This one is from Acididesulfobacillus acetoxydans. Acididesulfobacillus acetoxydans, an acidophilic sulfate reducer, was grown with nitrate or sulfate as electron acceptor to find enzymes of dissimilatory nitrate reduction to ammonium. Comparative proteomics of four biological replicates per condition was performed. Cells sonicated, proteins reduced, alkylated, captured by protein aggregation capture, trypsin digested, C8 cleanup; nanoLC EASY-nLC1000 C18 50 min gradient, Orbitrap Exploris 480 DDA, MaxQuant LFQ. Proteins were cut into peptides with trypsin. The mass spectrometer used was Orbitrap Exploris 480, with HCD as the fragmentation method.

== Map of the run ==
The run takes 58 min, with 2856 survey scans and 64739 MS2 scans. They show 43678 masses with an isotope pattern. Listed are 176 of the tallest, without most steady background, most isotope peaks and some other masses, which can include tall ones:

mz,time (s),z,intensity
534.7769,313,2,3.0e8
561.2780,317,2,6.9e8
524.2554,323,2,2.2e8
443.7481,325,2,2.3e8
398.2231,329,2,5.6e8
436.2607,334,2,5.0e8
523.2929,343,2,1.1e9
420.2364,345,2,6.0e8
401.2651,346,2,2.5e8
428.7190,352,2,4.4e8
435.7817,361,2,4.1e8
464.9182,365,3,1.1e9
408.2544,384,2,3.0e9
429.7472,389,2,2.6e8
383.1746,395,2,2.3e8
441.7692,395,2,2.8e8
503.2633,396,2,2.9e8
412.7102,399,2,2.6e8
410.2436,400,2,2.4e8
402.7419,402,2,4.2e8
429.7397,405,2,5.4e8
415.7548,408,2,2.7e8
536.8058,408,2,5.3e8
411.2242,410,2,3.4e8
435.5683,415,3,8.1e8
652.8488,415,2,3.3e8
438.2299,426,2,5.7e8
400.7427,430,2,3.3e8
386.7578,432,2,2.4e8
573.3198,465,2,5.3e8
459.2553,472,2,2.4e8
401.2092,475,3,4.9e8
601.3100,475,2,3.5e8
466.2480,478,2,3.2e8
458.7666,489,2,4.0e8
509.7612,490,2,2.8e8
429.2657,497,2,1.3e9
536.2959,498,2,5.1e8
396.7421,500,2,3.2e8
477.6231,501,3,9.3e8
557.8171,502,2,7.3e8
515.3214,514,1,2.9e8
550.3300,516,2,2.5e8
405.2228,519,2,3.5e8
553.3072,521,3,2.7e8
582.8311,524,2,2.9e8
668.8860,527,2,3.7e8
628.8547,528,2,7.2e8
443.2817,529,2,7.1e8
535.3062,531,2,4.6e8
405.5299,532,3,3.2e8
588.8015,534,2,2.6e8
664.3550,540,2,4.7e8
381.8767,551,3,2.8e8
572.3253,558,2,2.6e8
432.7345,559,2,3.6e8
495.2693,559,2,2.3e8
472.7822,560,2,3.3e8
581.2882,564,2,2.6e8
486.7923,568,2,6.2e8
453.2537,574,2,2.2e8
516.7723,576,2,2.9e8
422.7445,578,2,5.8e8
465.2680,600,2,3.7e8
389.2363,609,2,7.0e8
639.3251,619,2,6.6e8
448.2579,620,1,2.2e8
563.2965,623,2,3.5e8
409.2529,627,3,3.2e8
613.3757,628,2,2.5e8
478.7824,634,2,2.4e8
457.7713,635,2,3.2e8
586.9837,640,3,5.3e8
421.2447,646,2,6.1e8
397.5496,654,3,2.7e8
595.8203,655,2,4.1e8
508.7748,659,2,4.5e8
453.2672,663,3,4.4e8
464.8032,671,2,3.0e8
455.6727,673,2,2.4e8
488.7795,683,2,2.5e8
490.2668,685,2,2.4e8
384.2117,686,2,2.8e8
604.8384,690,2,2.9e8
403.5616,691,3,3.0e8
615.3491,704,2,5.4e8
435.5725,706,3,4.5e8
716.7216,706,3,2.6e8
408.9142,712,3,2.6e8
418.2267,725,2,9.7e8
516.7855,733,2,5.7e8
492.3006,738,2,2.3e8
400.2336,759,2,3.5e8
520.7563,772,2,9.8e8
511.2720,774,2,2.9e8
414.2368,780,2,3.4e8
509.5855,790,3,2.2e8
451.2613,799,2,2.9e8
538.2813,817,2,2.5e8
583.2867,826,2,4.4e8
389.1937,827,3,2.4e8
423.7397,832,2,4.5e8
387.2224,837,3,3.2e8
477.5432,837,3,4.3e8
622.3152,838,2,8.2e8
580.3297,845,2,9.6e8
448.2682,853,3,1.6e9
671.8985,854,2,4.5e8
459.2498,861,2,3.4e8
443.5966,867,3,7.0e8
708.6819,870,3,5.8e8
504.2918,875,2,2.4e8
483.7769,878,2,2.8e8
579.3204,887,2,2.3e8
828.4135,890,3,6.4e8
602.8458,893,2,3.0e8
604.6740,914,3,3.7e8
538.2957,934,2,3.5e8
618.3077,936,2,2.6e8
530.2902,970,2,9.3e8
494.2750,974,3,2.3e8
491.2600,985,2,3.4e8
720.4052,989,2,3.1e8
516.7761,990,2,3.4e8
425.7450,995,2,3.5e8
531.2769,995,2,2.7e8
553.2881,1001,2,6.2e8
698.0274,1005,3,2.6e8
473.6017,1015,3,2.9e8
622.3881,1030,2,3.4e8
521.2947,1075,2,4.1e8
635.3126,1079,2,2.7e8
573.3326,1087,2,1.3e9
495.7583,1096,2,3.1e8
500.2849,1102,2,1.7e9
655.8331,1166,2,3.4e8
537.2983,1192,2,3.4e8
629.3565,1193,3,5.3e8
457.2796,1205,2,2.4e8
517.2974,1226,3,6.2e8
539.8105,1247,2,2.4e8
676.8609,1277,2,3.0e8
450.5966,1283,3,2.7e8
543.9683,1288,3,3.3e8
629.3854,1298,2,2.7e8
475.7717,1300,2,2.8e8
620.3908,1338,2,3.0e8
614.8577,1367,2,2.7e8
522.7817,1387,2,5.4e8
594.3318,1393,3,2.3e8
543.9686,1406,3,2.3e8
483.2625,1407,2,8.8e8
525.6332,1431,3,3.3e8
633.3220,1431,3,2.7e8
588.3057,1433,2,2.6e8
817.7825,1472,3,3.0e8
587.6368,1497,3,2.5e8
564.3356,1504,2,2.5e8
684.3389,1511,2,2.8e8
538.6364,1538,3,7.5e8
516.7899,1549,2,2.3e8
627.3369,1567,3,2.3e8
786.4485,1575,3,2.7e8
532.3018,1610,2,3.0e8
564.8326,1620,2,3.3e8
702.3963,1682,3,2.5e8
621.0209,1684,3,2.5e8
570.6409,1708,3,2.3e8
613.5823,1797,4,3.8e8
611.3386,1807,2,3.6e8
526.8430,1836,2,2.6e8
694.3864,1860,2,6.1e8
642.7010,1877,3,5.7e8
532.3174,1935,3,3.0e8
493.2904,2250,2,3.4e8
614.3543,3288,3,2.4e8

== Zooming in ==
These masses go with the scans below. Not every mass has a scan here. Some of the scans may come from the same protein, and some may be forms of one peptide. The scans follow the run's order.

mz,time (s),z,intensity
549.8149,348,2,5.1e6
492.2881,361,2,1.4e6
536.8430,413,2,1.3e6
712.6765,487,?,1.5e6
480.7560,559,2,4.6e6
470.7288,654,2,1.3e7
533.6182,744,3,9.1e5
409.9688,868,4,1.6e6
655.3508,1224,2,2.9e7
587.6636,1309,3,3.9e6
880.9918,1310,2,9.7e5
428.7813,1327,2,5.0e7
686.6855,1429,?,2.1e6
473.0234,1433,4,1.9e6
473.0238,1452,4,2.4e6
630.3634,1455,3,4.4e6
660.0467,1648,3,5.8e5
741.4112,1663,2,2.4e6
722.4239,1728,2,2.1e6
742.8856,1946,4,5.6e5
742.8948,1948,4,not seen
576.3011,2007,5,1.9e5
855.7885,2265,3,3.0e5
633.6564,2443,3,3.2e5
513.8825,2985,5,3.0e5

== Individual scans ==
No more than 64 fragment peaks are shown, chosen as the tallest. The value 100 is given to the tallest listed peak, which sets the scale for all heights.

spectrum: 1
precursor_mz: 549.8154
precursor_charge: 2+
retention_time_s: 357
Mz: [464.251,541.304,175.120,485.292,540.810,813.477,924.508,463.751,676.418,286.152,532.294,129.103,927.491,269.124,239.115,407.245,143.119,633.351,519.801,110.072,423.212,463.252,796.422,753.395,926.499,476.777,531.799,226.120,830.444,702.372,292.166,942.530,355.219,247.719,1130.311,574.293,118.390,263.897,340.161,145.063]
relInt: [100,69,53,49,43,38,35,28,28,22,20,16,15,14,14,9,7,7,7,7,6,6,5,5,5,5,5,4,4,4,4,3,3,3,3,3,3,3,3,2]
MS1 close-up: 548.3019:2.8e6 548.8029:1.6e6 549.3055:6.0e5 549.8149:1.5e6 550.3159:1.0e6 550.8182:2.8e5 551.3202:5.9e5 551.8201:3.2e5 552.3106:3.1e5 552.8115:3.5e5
What it could be: {"ERHPIYKR": "99%"}
Marked peaks: 110.072 [immonium H] | 175.120 [y1] | 269.124 [b2-NH3] | 286.152 [b2] | 292.166 [int YK] | 407.245 [y6^2+] | 423.212 [b3] | 476.777 [y7-NH3^2+] | 485.292 [y7^2+] | 540.810 [precursor-H2O^2+] | 541.304 [precursor-NH3^2+] | 633.351 [b5] | 676.418 [y5] | 813.477 [y6] | 924.508 [b7]

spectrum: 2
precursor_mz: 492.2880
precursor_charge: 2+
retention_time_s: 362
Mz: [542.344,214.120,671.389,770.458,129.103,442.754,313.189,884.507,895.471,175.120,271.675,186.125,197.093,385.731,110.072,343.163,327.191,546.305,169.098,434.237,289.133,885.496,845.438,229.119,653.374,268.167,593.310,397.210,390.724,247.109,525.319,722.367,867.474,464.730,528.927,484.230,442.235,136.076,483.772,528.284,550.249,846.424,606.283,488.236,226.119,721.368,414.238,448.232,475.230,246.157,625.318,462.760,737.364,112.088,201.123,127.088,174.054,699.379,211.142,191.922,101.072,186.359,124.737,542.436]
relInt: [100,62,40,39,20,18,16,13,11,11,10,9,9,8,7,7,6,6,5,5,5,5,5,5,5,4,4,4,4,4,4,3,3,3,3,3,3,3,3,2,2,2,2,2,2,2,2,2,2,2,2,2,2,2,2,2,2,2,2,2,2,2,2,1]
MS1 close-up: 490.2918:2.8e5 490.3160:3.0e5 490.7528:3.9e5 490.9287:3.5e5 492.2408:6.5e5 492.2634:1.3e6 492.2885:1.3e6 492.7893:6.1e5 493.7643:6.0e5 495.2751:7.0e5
What it could be: {"VNVEPAKAR": "99%"}
Marked peaks: 112.088 [immonium R-NH3] | 169.098 [int PA] | 175.120 [y1] | 186.125 [a2] | 197.093 [b2-NH3] | 201.123 [int VE-CO] | 214.120 [b2] | 229.119 [int VE] | 246.157 [y2] | 271.675 [y5^2+] | 313.189 [b3] | 327.191 [y6-H2O^2+] | 343.163 [int NVE] | 385.731 [y7^2+] | 397.210 [int VEPA] | 414.238 [a4] | 434.237 [y8-NH3^2+] | 442.235 [b4] | 442.754 [y8^2+] | 483.772 [precursor-NH3^2+] | 525.319 [y5-NH3] | 542.344 [y5] | 653.374 [y6-H2O] | 671.389 [y6] | 770.458 [y7] | 867.474 [y8-NH3] | 884.507 [y8]

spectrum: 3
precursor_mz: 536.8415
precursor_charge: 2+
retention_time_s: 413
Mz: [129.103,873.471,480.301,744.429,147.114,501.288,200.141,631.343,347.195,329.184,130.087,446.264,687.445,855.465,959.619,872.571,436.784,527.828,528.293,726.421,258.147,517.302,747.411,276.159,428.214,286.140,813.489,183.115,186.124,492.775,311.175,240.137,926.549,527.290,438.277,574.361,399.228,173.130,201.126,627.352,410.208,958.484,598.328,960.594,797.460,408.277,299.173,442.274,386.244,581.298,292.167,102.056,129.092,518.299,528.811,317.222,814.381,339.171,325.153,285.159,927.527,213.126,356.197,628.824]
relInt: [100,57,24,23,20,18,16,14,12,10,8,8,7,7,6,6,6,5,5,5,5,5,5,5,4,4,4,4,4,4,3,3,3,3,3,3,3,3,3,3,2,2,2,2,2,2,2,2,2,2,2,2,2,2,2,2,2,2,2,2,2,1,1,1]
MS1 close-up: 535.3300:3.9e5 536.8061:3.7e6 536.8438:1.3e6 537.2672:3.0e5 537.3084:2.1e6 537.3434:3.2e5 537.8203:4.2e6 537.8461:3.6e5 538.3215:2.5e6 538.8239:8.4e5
What it could be: {"ISGKIKEGIK": "99%"}
Marked peaks: 102.056 [immonium E] | 129.103 [y1-H2O] | 130.087 [y1-NH3] | 147.114 [y1] | 173.130 [a2] | 183.115 [b2-H2O] | 201.126 [b2] | 240.137 [b3-H2O] | 258.147 [b3] | 317.222 [y3] | 386.244 [b4] | 408.277 [y7^2+] | 436.784 [y8^2+] | 446.264 [y4] | 480.301 [y9^2+] | 574.361 [y5] | 687.445 [y6] | 813.489 [b8] | 872.571 [y8]
Probably co-isolated: AKELNAVAEK, 2+, precursor 536.81. Ions: 200.141 [b2] | 276.159 [y2] | 329.184 [b3] | 347.195 [y3] | 517.302 [y5] | 627.352 [b6] | 631.343 [y6] | 726.421 [b7] | 744.429 [y7] | 797.460 [b8] | 873.471 [y8]

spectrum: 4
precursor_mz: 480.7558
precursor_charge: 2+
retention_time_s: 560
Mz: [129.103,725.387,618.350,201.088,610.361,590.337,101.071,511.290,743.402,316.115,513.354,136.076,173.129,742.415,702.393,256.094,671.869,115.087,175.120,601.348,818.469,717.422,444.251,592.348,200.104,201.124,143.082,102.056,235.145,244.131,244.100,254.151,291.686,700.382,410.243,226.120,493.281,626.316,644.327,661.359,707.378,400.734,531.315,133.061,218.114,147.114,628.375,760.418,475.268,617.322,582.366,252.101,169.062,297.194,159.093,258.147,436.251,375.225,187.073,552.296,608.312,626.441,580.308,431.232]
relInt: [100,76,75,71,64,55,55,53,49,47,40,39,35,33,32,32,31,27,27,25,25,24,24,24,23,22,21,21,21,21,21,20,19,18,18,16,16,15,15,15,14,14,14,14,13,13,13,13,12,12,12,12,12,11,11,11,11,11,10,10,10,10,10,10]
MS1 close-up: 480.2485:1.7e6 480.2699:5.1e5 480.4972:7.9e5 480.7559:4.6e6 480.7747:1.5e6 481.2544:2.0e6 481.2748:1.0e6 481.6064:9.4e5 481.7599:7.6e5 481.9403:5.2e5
What it could be: {"EGIKTVDQA": "99%"}
Marked peaks: 101.071 [immonium Q] | 102.056 [a1] | 169.062 [b2-H2O] | 187.073 [b2] | 200.104 [y2-H2O] | 201.088 [y2-NH3] | 218.114 [y2] | 316.115 [y3-NH3] | 410.243 [b4-H2O] | 444.251 [int KTVD] | 511.290 [b5-H2O] | 610.361 [b6-H2O] | 628.375 [b6] | 644.327 [y6-NH3] | 661.359 [y6] | 725.387 [b7-H2O] | 743.402 [b7]
Probably co-isolated: AATVSGVVEK, 2+, precursor 480.77. Ions: 143.082 [b2] | 147.114 [y1] | 244.131 [b3] | 375.225 [y3] | 618.350 [y6] | 717.422 [y7] | 818.469 [y8]

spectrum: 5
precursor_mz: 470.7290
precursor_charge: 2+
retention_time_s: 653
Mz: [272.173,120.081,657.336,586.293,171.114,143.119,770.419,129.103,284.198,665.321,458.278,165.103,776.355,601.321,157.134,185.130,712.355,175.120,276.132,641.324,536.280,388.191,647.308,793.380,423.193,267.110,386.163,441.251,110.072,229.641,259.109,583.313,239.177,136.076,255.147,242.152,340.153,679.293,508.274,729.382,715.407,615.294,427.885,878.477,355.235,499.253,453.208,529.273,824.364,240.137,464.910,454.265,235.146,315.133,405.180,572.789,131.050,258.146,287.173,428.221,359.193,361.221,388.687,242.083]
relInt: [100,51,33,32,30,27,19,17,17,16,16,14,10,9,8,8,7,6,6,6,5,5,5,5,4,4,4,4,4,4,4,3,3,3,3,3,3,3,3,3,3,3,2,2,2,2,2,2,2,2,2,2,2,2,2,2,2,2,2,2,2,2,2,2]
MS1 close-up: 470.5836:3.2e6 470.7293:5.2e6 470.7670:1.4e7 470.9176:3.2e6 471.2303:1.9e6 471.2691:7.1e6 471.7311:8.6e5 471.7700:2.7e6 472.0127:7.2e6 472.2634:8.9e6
What it could be: {"FQELM[+15.9949]EK": "80%", "none of these": "20%"}
Marked peaks: 120.081 [immonium F] | 129.103 [y1-H2O] | 258.146 [y2-H2O] | 259.109 [b2-NH3] | 276.132 [b2] | 359.193 [y3-CH4SO] | 388.191 [y6-H2O^2+] | 405.180 [b3] | 423.193 [y3] | 536.280 [y4] | 601.321 [y5-CH4SO] | 647.308 [y5-H2O] | 665.321 [y5] | 729.382 [y6-CH4SO] | 776.355 [y6-NH3] | 793.380 [y6]
Probably co-isolated: AVLAGAADPR, 2+, precursor 470.77. Ions: 171.114 [b2] | 175.120 [y1] | 272.173 [y2] | 284.198 [b3] | 355.235 [b4] | 529.273 [y5] | 586.293 [y6] | 657.336 [y7] | 770.419 [y8]

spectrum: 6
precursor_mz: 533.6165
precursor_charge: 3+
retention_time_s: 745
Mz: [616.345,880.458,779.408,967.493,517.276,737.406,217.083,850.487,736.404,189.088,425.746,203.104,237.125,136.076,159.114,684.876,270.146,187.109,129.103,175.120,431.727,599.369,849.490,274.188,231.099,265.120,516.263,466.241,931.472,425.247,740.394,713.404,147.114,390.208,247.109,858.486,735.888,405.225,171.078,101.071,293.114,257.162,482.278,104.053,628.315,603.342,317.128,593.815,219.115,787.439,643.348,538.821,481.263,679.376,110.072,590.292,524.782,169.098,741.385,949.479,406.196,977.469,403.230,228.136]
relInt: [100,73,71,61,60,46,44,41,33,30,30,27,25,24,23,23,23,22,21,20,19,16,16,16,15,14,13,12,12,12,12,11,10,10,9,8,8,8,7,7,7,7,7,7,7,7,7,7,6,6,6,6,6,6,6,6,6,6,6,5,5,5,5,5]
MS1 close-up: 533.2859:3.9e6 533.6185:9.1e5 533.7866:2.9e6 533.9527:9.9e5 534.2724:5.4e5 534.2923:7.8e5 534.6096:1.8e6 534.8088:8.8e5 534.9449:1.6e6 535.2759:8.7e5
What it could be: {"TEYELLHNPQARK": "90%"}
Marked peaks: 101.071 [immonium Q] | 110.072 [immonium H] | 129.103 [y1-H2O] | 136.076 [immonium Y] | 147.114 [y1] | 203.104 [a2] | 231.099 [b2] | 482.278 [y8^2+] | 538.821 [y9^2+] | 599.369 [y5] | 603.342 [y10^2+] | 684.876 [y11^2+] | 713.404 [y6] | 740.394 [y12-H2O^2+]
Probably co-isolated: VSTYVNEVR, 2+, precursor 533.78. Ions: 175.120 [y1] | 187.109 [b2] | 274.188 [y2] | 403.230 [y3] | 517.276 [y4] | 616.345 [y5] | 779.408 [y6] | 880.458 [y7] | 967.493 [y8]

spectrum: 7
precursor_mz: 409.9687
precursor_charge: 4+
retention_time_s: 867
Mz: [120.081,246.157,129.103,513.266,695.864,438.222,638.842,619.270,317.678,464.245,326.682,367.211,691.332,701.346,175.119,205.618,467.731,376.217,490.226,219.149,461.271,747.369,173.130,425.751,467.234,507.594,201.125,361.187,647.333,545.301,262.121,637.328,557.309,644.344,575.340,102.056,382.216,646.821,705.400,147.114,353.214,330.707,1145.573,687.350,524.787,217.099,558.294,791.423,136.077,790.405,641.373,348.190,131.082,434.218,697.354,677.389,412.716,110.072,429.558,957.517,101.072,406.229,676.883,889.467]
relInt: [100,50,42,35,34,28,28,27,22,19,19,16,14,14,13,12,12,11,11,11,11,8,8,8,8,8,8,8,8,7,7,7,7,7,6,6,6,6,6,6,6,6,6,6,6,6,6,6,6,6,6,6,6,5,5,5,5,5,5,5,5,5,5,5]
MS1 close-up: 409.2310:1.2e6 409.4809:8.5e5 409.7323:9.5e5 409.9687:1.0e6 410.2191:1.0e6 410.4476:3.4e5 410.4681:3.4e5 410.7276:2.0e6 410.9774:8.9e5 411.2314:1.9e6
What it could be: {"VFNYRPLKEEDAR": "99%"}
Marked peaks: 102.056 [immonium E] | 120.081 [immonium F] | 136.077 [immonium Y] | 175.119 [y1] | 219.149 [a2] | 246.157 [y2] | 262.121 [int FN] | 361.187 [b3] | 434.218 [int NYR] | 464.245 [y11^3+] | 490.226 [y4] | 513.266 [y12^3+] | 557.309 [y9^2+] | 619.270 [y5] | 638.842 [b10^2+] | 687.350 [b11-H2O^2+] | 695.864 [y11^2+] | 747.369 [y6] | 957.517 [y8]

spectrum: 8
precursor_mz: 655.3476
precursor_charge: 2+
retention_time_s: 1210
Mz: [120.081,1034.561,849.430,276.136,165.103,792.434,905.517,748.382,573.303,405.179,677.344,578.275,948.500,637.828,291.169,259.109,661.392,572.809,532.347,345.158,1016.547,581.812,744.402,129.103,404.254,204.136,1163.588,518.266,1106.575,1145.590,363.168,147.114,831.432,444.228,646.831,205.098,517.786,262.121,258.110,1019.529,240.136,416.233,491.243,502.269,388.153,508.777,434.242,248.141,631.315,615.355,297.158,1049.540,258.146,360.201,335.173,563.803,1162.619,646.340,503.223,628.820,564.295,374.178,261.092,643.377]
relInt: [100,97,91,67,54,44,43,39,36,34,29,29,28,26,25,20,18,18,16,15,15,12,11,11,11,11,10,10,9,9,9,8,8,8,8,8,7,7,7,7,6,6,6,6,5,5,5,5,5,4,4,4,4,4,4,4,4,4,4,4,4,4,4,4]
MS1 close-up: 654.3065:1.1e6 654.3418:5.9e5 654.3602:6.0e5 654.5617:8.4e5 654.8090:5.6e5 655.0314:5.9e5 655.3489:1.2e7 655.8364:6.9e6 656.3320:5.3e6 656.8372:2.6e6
What it could be: {"FQELMEKISGK": "99%"}
Marked peaks: 120.081 [immonium F] | 129.103 [y1-H2O] | 147.114 [y1] | 204.136 [y2] | 240.136 [int EK-H2O] | 248.141 [a2] | 258.110 [int QE] | 258.146 [int EK] | 259.109 [b2-NH3] | 261.092 [int ME] | 276.136 [b2] | 291.169 [y3] | 374.178 [int ELM] | 388.153 [b3-NH3] | 404.254 [y4] | 405.179 [b3] | 502.269 [int LMEK] | 503.223 [int ELME] | 508.777 [y9-H2O^2+] | 517.786 [y9^2+] | 518.266 [b4] | 532.347 [y5] | 572.809 [y10-H2O^2+] | 573.303 [y10-NH3^2+] | 581.812 [y10^2+] | 643.377 [y6-H2O] | 646.340 [precursor-H2O^2+] | 646.831 [precursor-NH3^2+] | 661.392 [y6] | 792.434 [y7] | 905.517 [y8] | 1016.547 [y9-H2O] | 1019.529 [b8] | 1034.561 [y9] | 1106.575 [b9] | 1145.590 [y10-NH3] | 1162.619 [y10] | 1163.588 [b10]
Probably co-isolated: FGGTVTAVSMGGAR, 2+, precursor 655.83. Ions: 205.098 [b2] | 262.121 [b3] | 360.201 [y4] | 363.168 [b4] | 491.243 [y5] | 578.275 [y6] | 677.344 [y7] | 748.382 [y8] | 849.430 [y9] | 948.500 [y10]

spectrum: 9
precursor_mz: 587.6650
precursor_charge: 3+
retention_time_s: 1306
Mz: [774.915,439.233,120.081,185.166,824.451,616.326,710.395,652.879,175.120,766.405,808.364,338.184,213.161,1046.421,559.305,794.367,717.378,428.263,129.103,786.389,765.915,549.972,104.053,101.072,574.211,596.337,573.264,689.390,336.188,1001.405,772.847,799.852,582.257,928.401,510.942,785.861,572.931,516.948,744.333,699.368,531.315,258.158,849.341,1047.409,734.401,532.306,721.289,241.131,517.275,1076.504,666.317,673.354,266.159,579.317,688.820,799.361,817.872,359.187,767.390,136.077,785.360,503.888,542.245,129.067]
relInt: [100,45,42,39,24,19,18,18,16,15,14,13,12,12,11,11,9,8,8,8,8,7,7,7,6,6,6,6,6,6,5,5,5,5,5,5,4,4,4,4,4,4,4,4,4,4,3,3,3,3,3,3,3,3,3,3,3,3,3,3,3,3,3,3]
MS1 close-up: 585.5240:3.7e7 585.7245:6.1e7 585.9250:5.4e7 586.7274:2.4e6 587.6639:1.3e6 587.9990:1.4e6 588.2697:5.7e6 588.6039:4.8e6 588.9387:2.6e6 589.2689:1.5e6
What it could be: {"LVEDLQKLRQEAYR": "99%"}
Marked peaks: 101.072 [immonium Q] | 136.077 [immonium Y] | 175.120 [y1] | 185.166 [a2] | 213.161 [b2] | 338.184 [y2] | 516.948 [y12^3+] | 532.306 [y8^2+] | 549.972 [y13^3+] | 596.337 [y9^2+] | 652.879 [y10^2+] | 710.395 [y11^2+] | 765.915 [y12-H2O^2+] | 766.405 [y12-NH3^2+] | 774.915 [y12^2+] | 824.451 [y13^2+]

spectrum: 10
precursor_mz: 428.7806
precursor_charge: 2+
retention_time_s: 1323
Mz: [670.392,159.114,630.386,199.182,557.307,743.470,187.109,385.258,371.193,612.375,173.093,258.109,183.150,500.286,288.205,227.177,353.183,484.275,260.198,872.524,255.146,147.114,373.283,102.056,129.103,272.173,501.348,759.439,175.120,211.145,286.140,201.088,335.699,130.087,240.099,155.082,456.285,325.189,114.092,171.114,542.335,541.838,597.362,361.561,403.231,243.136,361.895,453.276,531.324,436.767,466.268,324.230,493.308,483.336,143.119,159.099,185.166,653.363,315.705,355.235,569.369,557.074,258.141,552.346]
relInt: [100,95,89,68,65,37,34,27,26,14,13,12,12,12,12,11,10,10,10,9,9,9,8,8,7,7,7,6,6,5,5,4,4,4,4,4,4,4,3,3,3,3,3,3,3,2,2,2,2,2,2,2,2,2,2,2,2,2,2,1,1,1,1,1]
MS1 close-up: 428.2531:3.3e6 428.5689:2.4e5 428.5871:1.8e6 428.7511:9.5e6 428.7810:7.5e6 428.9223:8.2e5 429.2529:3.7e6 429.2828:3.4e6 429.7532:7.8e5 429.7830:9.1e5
What it could be: {"LIEQLIK": "99%"}
Marked peaks: 102.056 [immonium E] | 129.103 [y1-H2O] | 130.087 [y1-NH3] | 147.114 [y1] | 199.182 [a2] | 227.177 [b2] | 260.198 [y2] | 353.183 [int IEQ-H2O] | 355.235 [int QLI] | 371.193 [int IEQ] | 373.283 [y3] | 456.285 [a4] | 466.268 [b4-H2O] | 484.275 [b4] | 569.369 [a5] | 597.362 [b5] | 612.375 [y5-H2O] | 630.386 [y5] | 743.470 [y6]

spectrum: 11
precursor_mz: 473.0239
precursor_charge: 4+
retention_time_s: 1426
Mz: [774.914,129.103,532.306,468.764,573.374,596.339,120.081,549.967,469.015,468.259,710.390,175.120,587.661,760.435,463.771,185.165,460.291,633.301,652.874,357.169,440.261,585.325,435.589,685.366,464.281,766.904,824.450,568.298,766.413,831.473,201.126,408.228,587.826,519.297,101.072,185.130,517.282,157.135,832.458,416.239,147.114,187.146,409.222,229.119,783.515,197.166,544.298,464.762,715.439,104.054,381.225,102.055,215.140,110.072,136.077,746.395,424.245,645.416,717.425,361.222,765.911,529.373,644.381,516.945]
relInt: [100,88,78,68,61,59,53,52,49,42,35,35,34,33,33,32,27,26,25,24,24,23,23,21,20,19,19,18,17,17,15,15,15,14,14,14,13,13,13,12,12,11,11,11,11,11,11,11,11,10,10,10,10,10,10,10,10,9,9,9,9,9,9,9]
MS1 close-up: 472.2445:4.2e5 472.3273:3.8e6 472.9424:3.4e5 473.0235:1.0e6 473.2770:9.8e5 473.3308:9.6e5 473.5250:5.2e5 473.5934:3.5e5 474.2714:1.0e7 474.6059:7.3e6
Relative to scan 9, this peptide measures about 128.09 Da heavier. The peaks in common include that scan's y8^2+, y9^2+, y10^2+, y11^2+, y12^2+, y12^3+, y13^2+ and y13^3+.
What it could be: {"KLVEDLQKLRQEAYR": "99%"}
Marked peaks: 101.072 [immonium Q] | 102.055 [immonium E] | 136.077 [immonium Y] | 175.120 [y1] | 201.126 [int VE-CO] | 229.119 [int VE] | 409.222 [y3] | 435.589 [y10^3+] | 468.259 [y7^2+] | 468.764 [precursor-NH3^4+] | 469.015 [precursor-NH3^4+ 13C] | 516.945 [y12^3+] | 517.282 [y12^3+ 13C] | 532.306 [y8^2+] | 549.967 [y13^3+] | 568.298 [b5-NH3] | 585.325 [b5] | 587.661 [y14^3+] | 587.826 [y9-NH3^2+] | 596.339 [y9^2+] | 652.874 [y10^2+] | 710.390 [y11^2+] | 765.911 [y12-H2O^2+] | 766.413 [y12-H2O^2+ 13C] | 774.914 [y12^2+] | 824.450 [y13^2+]

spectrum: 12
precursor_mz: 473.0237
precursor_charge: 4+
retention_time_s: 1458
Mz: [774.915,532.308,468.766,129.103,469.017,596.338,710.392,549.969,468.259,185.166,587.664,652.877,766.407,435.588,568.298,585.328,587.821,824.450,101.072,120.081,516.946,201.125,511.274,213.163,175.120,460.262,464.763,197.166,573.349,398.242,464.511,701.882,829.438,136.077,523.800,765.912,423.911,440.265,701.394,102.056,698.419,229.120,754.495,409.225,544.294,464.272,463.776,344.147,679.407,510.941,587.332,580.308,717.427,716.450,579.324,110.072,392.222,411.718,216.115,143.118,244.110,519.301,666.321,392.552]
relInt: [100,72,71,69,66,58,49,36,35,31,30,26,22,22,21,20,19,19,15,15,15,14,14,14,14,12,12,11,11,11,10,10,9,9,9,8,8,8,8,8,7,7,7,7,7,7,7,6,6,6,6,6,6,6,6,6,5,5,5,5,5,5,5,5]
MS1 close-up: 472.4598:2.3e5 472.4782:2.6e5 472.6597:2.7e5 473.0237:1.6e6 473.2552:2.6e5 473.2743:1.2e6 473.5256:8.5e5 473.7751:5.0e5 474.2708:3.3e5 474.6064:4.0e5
Same precursor as scan 11. Recurring here: scan 11's y10^2+, y10^3+, y11^2+, y12^2+, y12^3+, y13^2+, y13^3+ and y14^3+.
What it could be: {"KLVEDLQKLRQEAYR": "99%"}
Marked peaks: 101.072 [immonium Q] | 102.056 [immonium E] | 136.077 [immonium Y] | 175.120 [y1] | 185.166 [int LV-CO] | 201.125 [int VE-CO] | 213.163 [int LV] | 229.120 [int VE] | 344.147 [int VED] | 409.225 [y3] | 411.718 [y6^2+] | 435.588 [y10^3+] | 468.259 [y7^2+] | 468.766 [precursor-NH3^4+] | 469.017 [precursor-NH3^4+ 13C] | 516.946 [y12^3+] | 532.308 [y8^2+] | 549.969 [y13^3+] | 568.298 [b5-NH3] | 585.328 [b5] | 587.332 [y9-H2O^2+] | 587.664 [y14^3+] | 587.821 [y9-NH3^2+] | 596.338 [y9^2+] | 652.877 [y10^2+] | 666.321 [y5] | 698.419 [b6] | 701.394 [y11-H2O^2+] | 701.882 [y11-NH3^2+] | 710.392 [y11^2+] | 765.912 [y12-H2O^2+] | 766.407 [y12-NH3^2+] | 774.915 [y12^2+] | 824.450 [y13^2+]

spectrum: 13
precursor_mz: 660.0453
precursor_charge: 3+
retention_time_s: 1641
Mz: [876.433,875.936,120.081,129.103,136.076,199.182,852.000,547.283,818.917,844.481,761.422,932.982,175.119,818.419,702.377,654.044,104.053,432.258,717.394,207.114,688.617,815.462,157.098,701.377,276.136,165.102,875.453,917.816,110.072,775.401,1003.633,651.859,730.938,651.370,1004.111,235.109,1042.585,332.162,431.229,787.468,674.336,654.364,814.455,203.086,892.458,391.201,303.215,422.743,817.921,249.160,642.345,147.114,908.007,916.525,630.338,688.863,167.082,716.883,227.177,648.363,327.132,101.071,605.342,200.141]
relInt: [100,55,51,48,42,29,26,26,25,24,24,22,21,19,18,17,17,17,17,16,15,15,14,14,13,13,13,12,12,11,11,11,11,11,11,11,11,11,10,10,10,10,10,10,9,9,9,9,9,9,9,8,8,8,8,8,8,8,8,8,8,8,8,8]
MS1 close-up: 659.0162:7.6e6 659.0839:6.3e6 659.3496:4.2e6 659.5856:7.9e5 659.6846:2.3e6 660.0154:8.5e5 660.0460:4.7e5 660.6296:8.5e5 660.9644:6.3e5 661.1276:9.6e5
Relative to scan 8, the neutral mass is about 668.43 Da heavier. The peaks in common include that scan's b2 and y1. Moved by the same mass, divided by the ion's charge: scan 8's y9^2+ to 852.000 (y15^2+ here).
What it could be: {"FQELMEKISGKIKEGIK": "90%"}
Marked peaks: 101.071 [immonium Q] | 104.053 [immonium M] | 120.081 [immonium F] | 129.103 [y1-H2O] | 147.114 [y1] | 276.136 [b2] | 654.044 [precursor-H2O^3+] | 654.364 [precursor-NH3^3+] | 730.938 [y13^2+] | 787.468 [y14^2+] | 852.000 [y15^2+] | 908.007 [b16-NH3^2+]
Probably co-isolated: IYNLIALNGGNR, 2+, precursor 659.38. Ions: 175.119 [y1] | 391.201 [b3] | 630.338 [y6] | 701.377 [y7] | 814.455 [y8]

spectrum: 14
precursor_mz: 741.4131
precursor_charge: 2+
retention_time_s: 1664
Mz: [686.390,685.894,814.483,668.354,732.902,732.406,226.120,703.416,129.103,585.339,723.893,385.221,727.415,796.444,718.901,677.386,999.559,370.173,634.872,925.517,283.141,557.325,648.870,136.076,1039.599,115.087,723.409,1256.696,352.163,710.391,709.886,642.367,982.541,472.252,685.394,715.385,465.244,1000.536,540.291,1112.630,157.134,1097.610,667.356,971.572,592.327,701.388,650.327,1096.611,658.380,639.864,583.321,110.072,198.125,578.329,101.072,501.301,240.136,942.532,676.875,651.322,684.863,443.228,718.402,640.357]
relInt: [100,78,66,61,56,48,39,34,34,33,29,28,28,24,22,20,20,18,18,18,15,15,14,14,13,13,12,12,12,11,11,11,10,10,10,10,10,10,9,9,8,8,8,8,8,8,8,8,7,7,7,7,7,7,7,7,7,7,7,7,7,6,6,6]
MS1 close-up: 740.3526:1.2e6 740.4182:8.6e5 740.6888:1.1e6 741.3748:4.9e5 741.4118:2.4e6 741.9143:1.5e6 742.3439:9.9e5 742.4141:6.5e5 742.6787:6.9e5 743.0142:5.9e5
What it could be: unidentified

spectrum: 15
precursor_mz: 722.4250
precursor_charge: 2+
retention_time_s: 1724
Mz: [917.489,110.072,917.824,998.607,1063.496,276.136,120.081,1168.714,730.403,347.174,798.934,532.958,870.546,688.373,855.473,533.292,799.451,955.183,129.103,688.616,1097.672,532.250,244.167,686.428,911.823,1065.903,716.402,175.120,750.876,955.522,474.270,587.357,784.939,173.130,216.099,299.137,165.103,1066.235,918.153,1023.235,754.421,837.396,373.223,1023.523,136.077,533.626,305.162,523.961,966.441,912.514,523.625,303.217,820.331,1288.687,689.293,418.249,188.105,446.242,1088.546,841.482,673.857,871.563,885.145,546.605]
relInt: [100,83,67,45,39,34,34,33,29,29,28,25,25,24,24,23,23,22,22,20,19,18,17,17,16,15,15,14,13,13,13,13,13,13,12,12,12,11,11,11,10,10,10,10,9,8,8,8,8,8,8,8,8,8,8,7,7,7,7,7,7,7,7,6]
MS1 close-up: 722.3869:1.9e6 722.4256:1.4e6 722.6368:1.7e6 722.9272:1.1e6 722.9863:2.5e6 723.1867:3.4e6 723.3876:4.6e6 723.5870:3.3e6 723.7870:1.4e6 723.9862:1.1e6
What it could be: {"FQAVQALVLTPTR": "99%"}
Marked peaks: 120.081 [immonium F] | 175.120 [y1] | 276.136 [b2] | 347.174 [b3] | 373.223 [y3] | 418.249 [a4] | 446.242 [b4] | 474.270 [y4] | 587.357 [y5] | 686.428 [y6] | 870.546 [y8] | 998.607 [y9] | 1097.672 [y10] | 1168.714 [y11]
Probably co-isolated: RLIQGGETKEYLAHLIPEGGYNAMPK, 4+, precursor 722.13. Ions: 244.167 [y2] | 754.421 [b7] | 837.396 [y8] | 855.473 [b8] | 966.441 [y9] | 1063.496 [y10]

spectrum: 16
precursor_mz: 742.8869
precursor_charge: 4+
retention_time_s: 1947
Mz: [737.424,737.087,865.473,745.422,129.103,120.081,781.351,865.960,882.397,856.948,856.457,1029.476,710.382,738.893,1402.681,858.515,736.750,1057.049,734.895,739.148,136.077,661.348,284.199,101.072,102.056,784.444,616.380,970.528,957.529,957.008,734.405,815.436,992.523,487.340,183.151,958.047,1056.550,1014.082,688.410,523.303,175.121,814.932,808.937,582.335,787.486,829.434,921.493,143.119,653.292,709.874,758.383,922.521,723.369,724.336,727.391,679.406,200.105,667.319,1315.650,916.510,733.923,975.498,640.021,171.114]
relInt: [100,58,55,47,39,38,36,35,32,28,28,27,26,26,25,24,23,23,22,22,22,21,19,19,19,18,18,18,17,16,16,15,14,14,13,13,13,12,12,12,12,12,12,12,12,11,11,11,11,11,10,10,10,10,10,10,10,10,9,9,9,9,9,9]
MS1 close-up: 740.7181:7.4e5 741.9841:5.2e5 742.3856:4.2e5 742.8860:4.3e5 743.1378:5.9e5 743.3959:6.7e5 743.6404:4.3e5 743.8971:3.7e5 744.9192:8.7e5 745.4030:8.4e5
What it could be: {"AVLLPHMERQGDAPLTPLFTGAEDYAR": "90%"}
Marked peaks: 101.072 [immonium Q] | 102.056 [immonium E] | 120.081 [immonium F] | 136.077 [immonium Y] | 143.119 [a2] | 171.114 [b2] | 175.121 [y1] | 284.199 [b3] | 653.292 [y5] | 709.874 [b13^2+] | 724.336 [y6] | 758.383 [b14^2+] | 781.351 [y7] | 814.932 [b15^2+] | 815.436 [b15^2+ 13C] | 856.457 [b16-H2O^2+] | 856.948 [b16-NH3^2+] | 865.473 [b16^2+] | 882.397 [y8] | 970.528 [b18^2+] | 1029.476 [y9]

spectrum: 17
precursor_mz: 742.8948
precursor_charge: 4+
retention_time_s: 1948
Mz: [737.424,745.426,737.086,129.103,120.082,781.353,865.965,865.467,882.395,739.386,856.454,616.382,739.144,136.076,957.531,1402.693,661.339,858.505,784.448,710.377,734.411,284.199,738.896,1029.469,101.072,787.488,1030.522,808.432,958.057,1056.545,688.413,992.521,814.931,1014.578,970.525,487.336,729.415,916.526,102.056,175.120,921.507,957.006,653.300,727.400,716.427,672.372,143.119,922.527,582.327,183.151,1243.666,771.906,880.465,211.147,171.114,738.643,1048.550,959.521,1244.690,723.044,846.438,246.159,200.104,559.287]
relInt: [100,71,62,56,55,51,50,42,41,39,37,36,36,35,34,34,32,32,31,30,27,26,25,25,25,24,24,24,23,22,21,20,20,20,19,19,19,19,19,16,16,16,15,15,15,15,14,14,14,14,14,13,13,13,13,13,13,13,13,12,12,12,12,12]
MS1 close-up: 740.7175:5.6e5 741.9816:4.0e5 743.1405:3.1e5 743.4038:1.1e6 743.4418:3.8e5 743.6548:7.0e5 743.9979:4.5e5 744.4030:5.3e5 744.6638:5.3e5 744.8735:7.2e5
The same precursor as scan 16 and at about the same time. Recurring here: scan 16's b15^2+, b16^2+, b18^2+, y1, y5, y7, y8 and y9.
What it could be: {"AVLLPHMERQGDAPLTPLFTGAEDYAR": "90%"}
Marked peaks: 101.072 [immonium Q] | 102.056 [immonium E] | 120.082 [immonium F] | 136.076 [immonium Y] | 143.119 [a2] | 171.114 [b2] | 175.120 [y1] | 246.159 [y2] | 284.199 [b3] | 653.300 [y5] | 738.643 [precursor-NH3^4+] | 738.896 [precursor-NH3^4+ 13C] | 739.144 [precursor-NH3^4+ 13C2] | 781.353 [y7] | 814.931 [b15^2+] | 856.454 [b16-H2O^2+] | 865.467 [b16^2+] | 865.965 [b16^2+ 13C] | 882.395 [y8] | 970.525 [b18^2+] | 1029.469 [y9] | 1030.522 [y19-H2O^2+]

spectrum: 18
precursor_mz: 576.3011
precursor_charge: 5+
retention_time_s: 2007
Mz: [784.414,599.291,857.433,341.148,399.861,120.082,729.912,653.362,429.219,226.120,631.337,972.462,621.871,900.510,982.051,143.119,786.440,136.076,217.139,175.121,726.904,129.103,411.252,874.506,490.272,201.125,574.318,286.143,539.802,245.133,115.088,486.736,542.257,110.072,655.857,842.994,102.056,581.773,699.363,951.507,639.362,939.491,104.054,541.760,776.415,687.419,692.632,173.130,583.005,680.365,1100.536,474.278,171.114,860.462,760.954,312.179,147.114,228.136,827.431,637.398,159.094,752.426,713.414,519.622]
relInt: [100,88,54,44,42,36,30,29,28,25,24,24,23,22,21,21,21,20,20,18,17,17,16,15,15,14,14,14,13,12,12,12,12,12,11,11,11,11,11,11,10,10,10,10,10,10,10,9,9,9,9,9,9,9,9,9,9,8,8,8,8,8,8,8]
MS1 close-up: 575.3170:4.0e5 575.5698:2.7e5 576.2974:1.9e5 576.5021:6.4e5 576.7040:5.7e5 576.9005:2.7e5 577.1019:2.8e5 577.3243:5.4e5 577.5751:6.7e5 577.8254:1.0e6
What it could be: {"GLDIDKVTHVINFDIPQDPEGYVHR": "99%"}
Marked peaks: 102.056 [immonium E] | 110.072 [immonium H] | 120.082 [immonium F] | 136.076 [immonium Y] | 143.119 [a2] | 171.114 [b2] | 173.130 [int VT-CO] | 175.121 [y1] | 201.125 [int VT] | 226.120 [int PQ] | 228.136 [int IN] | 286.143 [b3] | 312.179 [y2] | 341.148 [int PQD] | 399.861 [y10^3+] | 411.252 [y3] | 429.219 [y7^2+] | 474.278 [int VINF] | 486.736 [y8^2+] | 490.272 [b9^2+] | 539.802 [b10^2+] | 541.760 [y9-H2O^2+] | 542.257 [y9-NH3^2+] | 574.318 [y4] | 599.291 [y10^2+] | 631.337 [y5] | 653.362 [b12^2+] | 726.904 [b13^2+] | 784.414 [b14^2+] | 857.433 [y7] | 972.462 [y8] | 1100.536 [y9]

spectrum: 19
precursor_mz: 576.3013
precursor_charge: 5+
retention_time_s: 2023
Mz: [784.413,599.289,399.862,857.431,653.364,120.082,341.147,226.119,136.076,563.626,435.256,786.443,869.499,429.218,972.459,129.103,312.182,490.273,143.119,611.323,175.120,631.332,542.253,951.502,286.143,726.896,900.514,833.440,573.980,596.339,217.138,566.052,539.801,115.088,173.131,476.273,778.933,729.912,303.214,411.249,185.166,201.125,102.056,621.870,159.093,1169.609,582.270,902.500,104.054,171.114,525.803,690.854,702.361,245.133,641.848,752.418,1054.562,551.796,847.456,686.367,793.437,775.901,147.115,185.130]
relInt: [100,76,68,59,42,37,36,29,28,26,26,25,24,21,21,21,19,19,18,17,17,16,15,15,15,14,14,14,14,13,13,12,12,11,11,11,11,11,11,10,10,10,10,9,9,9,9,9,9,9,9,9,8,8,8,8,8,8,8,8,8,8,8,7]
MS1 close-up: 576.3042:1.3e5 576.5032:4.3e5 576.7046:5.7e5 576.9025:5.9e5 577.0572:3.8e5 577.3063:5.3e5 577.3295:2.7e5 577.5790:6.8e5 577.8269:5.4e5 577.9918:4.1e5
The same precursor as scan 18 and at about the same time. Shared peaks include scan 18's y2, y3, y5, y7, y7^2+, y8, y10^2+ and y10^3+.
What it could be: {"GLDIDKVTHVINFDIPQDPEGYVHR": "99%"}
Marked peaks: 102.056 [immonium E] | 120.082 [immonium F] | 136.076 [immonium Y] | 143.119 [a2] | 171.114 [b2] | 173.131 [int VT-CO] | 175.120 [y1] | 201.125 [int VT] | 226.119 [int PQ] | 286.143 [b3] | 312.182 [y2] | 341.147 [int PQD] | 399.862 [y10^3+] | 411.249 [y3] | 429.218 [y7^2+] | 490.273 [b9^2+] | 539.801 [b10^2+] | 542.253 [y9-NH3^2+] | 596.339 [b11^2+] | 599.289 [y10^2+] | 631.332 [y5] | 653.364 [b12^2+] | 726.896 [b13^2+] | 775.901 [b14-NH3^2+] | 784.413 [b14^2+] | 857.431 [y7] | 972.459 [y8]

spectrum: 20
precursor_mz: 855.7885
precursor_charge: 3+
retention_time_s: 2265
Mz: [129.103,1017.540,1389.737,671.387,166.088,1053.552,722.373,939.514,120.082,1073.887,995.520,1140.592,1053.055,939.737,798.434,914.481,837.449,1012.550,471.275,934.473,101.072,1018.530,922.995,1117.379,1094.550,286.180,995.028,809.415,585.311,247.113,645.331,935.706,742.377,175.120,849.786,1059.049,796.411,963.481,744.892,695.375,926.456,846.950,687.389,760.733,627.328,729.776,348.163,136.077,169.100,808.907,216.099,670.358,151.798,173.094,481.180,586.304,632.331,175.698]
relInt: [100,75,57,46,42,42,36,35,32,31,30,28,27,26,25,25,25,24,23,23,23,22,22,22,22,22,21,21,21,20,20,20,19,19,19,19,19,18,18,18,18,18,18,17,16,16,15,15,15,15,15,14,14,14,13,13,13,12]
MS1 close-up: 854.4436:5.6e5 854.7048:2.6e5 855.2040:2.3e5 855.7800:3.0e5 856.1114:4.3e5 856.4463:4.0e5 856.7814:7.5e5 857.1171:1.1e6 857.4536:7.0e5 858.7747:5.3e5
What it could be: {"TAIYKDFKKTEYELLHNPQAR": "99%"}
Marked peaks: 101.072 [immonium Q] | 120.082 [immonium F] | 136.077 [immonium Y] | 173.094 [b2] | 175.120 [y1] | 286.180 [b3] | 471.275 [y4] | 585.311 [y5] | 722.373 [y6] | 744.892 [b12^2+] | 760.733 [y18^3+] | 798.434 [y19^3+] | 809.415 [b13^2+] | 849.786 [precursor-H2O^3+] | 995.028 [y16^2+] | 1059.049 [y17^2+] | 1140.592 [y18^2+]

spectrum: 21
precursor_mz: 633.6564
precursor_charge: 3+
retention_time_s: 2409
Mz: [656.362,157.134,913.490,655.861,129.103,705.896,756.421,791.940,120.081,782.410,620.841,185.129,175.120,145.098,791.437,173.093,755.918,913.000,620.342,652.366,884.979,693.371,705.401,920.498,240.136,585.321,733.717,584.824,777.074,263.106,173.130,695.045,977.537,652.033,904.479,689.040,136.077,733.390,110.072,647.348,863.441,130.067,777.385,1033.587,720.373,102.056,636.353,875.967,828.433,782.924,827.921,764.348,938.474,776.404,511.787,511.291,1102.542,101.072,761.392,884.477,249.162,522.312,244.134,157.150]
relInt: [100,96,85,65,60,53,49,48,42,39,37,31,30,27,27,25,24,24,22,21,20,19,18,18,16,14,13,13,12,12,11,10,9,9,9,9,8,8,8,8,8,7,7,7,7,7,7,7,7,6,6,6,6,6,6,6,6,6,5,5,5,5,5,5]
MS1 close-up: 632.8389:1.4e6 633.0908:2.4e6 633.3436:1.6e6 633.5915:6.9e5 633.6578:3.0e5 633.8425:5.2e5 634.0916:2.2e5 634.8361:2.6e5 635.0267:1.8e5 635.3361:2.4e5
What it could be: no confident match

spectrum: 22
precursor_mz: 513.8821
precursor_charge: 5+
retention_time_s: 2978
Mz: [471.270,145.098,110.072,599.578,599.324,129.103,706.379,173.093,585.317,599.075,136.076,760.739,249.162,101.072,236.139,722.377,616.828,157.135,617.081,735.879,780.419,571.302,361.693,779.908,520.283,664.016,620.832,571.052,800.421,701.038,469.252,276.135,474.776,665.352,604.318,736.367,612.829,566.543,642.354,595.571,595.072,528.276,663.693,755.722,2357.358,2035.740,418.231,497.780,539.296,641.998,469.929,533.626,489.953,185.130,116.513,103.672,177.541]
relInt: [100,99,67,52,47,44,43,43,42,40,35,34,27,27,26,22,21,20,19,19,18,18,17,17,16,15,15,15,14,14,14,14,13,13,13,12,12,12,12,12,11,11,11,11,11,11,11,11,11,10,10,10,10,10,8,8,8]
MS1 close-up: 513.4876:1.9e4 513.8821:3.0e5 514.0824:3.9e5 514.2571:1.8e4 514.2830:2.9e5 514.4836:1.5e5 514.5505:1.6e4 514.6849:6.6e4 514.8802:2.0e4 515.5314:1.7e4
The same neutral mass as scan 20, in a different charge state, but 12 min later. The peaks in common include scan 20's b2, y4, y5, y6 and y18^3+.
What it could be: {"TAIYKDFKKTEYELLHNPQAR": "90%"}
Marked peaks: 101.072 [immonium Q] | 110.072 [immonium H] | 136.076 [immonium Y] | 145.098 [a2] | 157.135 [int AI-CO] | 173.093 [b2] | 185.130 [int AI] | 236.139 [y4^2+] | 361.693 [y6^2+] | 418.231 [y7^2+] | 471.270 [y4] | 474.776 [y8^2+] | 520.283 [int IYKD] | 533.626 [y13^3+] | 539.296 [y9^2+] | 585.317 [y5] | 620.832 [y10^2+] | 663.693 [y16^3+] | 706.379 [y17^3+] | 722.377 [y6] | 735.879 [y12^2+] | 760.739 [y18^3+] | 800.421 [b13-H2O^2+]

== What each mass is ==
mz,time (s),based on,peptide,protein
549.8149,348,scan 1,ERHPIYKR,rpsQ
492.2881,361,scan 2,VNVEPAKAR,ATP-dependent RNA helicase CshA (A0A8S0Y3W4)
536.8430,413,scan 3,ISGKIKEGIK,"Control of competence regulator ComK, YlbF/YmcA (A0A8S0X373)"
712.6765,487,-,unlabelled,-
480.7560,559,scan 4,EGIKTVDQA,"Control of competence regulator ComK, YlbF/YmcA (A0A8S0X373)"
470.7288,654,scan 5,FQELM[+15.9949]EK (uncertain),"Control of competence regulator ComK, YlbF/YmcA (A0A8S0X373), if the peptide is right"
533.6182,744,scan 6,TEYELLHNPQARK,"Control of competence regulator ComK, YlbF/YmcA (A0A8S0X373)"
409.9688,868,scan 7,VFNYRPLKEEDAR,CoA-substrate-specific enzyme activase domain protein (A0A8S0W230)
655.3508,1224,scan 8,FQELMEKISGK,"Control of competence regulator ComK, YlbF/YmcA (A0A8S0X373)"
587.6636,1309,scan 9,LVEDLQKLRQEAYR,"Control of competence regulator ComK, YlbF/YmcA (A0A8S0X373)"
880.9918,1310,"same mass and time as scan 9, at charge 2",LVEDLQKLRQEAYR,"Control of competence regulator ComK, YlbF/YmcA (A0A8S0X373)"
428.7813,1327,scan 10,LIEQLIK,ATP-dependent RNA helicase CshA (A0A8S0Y3W4)
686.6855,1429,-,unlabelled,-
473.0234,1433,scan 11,KLVEDLQKLRQEAYR,"Control of competence regulator ComK, YlbF/YmcA (A0A8S0X373)"
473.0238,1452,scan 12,KLVEDLQKLRQEAYR,"Control of competence regulator ComK, YlbF/YmcA (A0A8S0X373)"
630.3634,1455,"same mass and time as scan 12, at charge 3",KLVEDLQKLRQEAYR,"Control of competence regulator ComK, YlbF/YmcA (A0A8S0X373)"
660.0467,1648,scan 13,FQELMEKISGKIKEGIK,"Control of competence regulator ComK, YlbF/YmcA (A0A8S0X373)"
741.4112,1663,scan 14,unlabelled,-
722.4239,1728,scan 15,FQAVQALVLTPTR,ATP-dependent RNA helicase CshA (A0A8S0Y3W4)
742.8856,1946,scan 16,AVLLPHMERQGDAPLTPLFTGAEDYAR,CoA-substrate-specific enzyme activase domain protein (A0A8S0W230)
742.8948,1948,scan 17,AVLLPHMERQGDAPLTPLFTGAEDYAR,CoA-substrate-specific enzyme activase domain protein (A0A8S0W230)
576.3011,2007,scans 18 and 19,GLDIDKVTHVINFDIPQDPEGYVHR,ATP-dependent RNA helicase CshA (A0A8S0Y3W4)
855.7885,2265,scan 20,TAIYKDFKKTEYELLHNPQAR,"Control of competence regulator ComK, YlbF/YmcA (A0A8S0X373)"
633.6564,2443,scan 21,unlabelled,-
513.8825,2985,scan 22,TAIYKDFKKTEYELLHNPQAR,"Control of competence regulator ComK, YlbF/YmcA (A0A8S0X373)"

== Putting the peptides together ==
- Scans 2, 10, 15, 18 and 19: 4 peptides of ATP-dependent RNA helicase CshA (DEACI_0370, A0A8S0Y3W4). These scans cover residues 73-85, 309-333, 360-366 and 523-531 of its 531 residues.
- Scans 3, 4, 6, 8, 9, 11, 12, 13, 20 and 22: 8 peptides of Control of competence regulator ComK, YlbF/YmcA (DEACI_0469, A0A8S0X373). These scans cover residues 21-56 and 95-116 of its 116 residues. Scan 5 may belong here too.
- Scans 7, 16 and 17: 2 peptides of CoA-substrate-specific enzyme activase domain protein (DEACI_0520, A0A8S0W230). These scans cover residues 270-296 and 654-666 of its 1408 residues.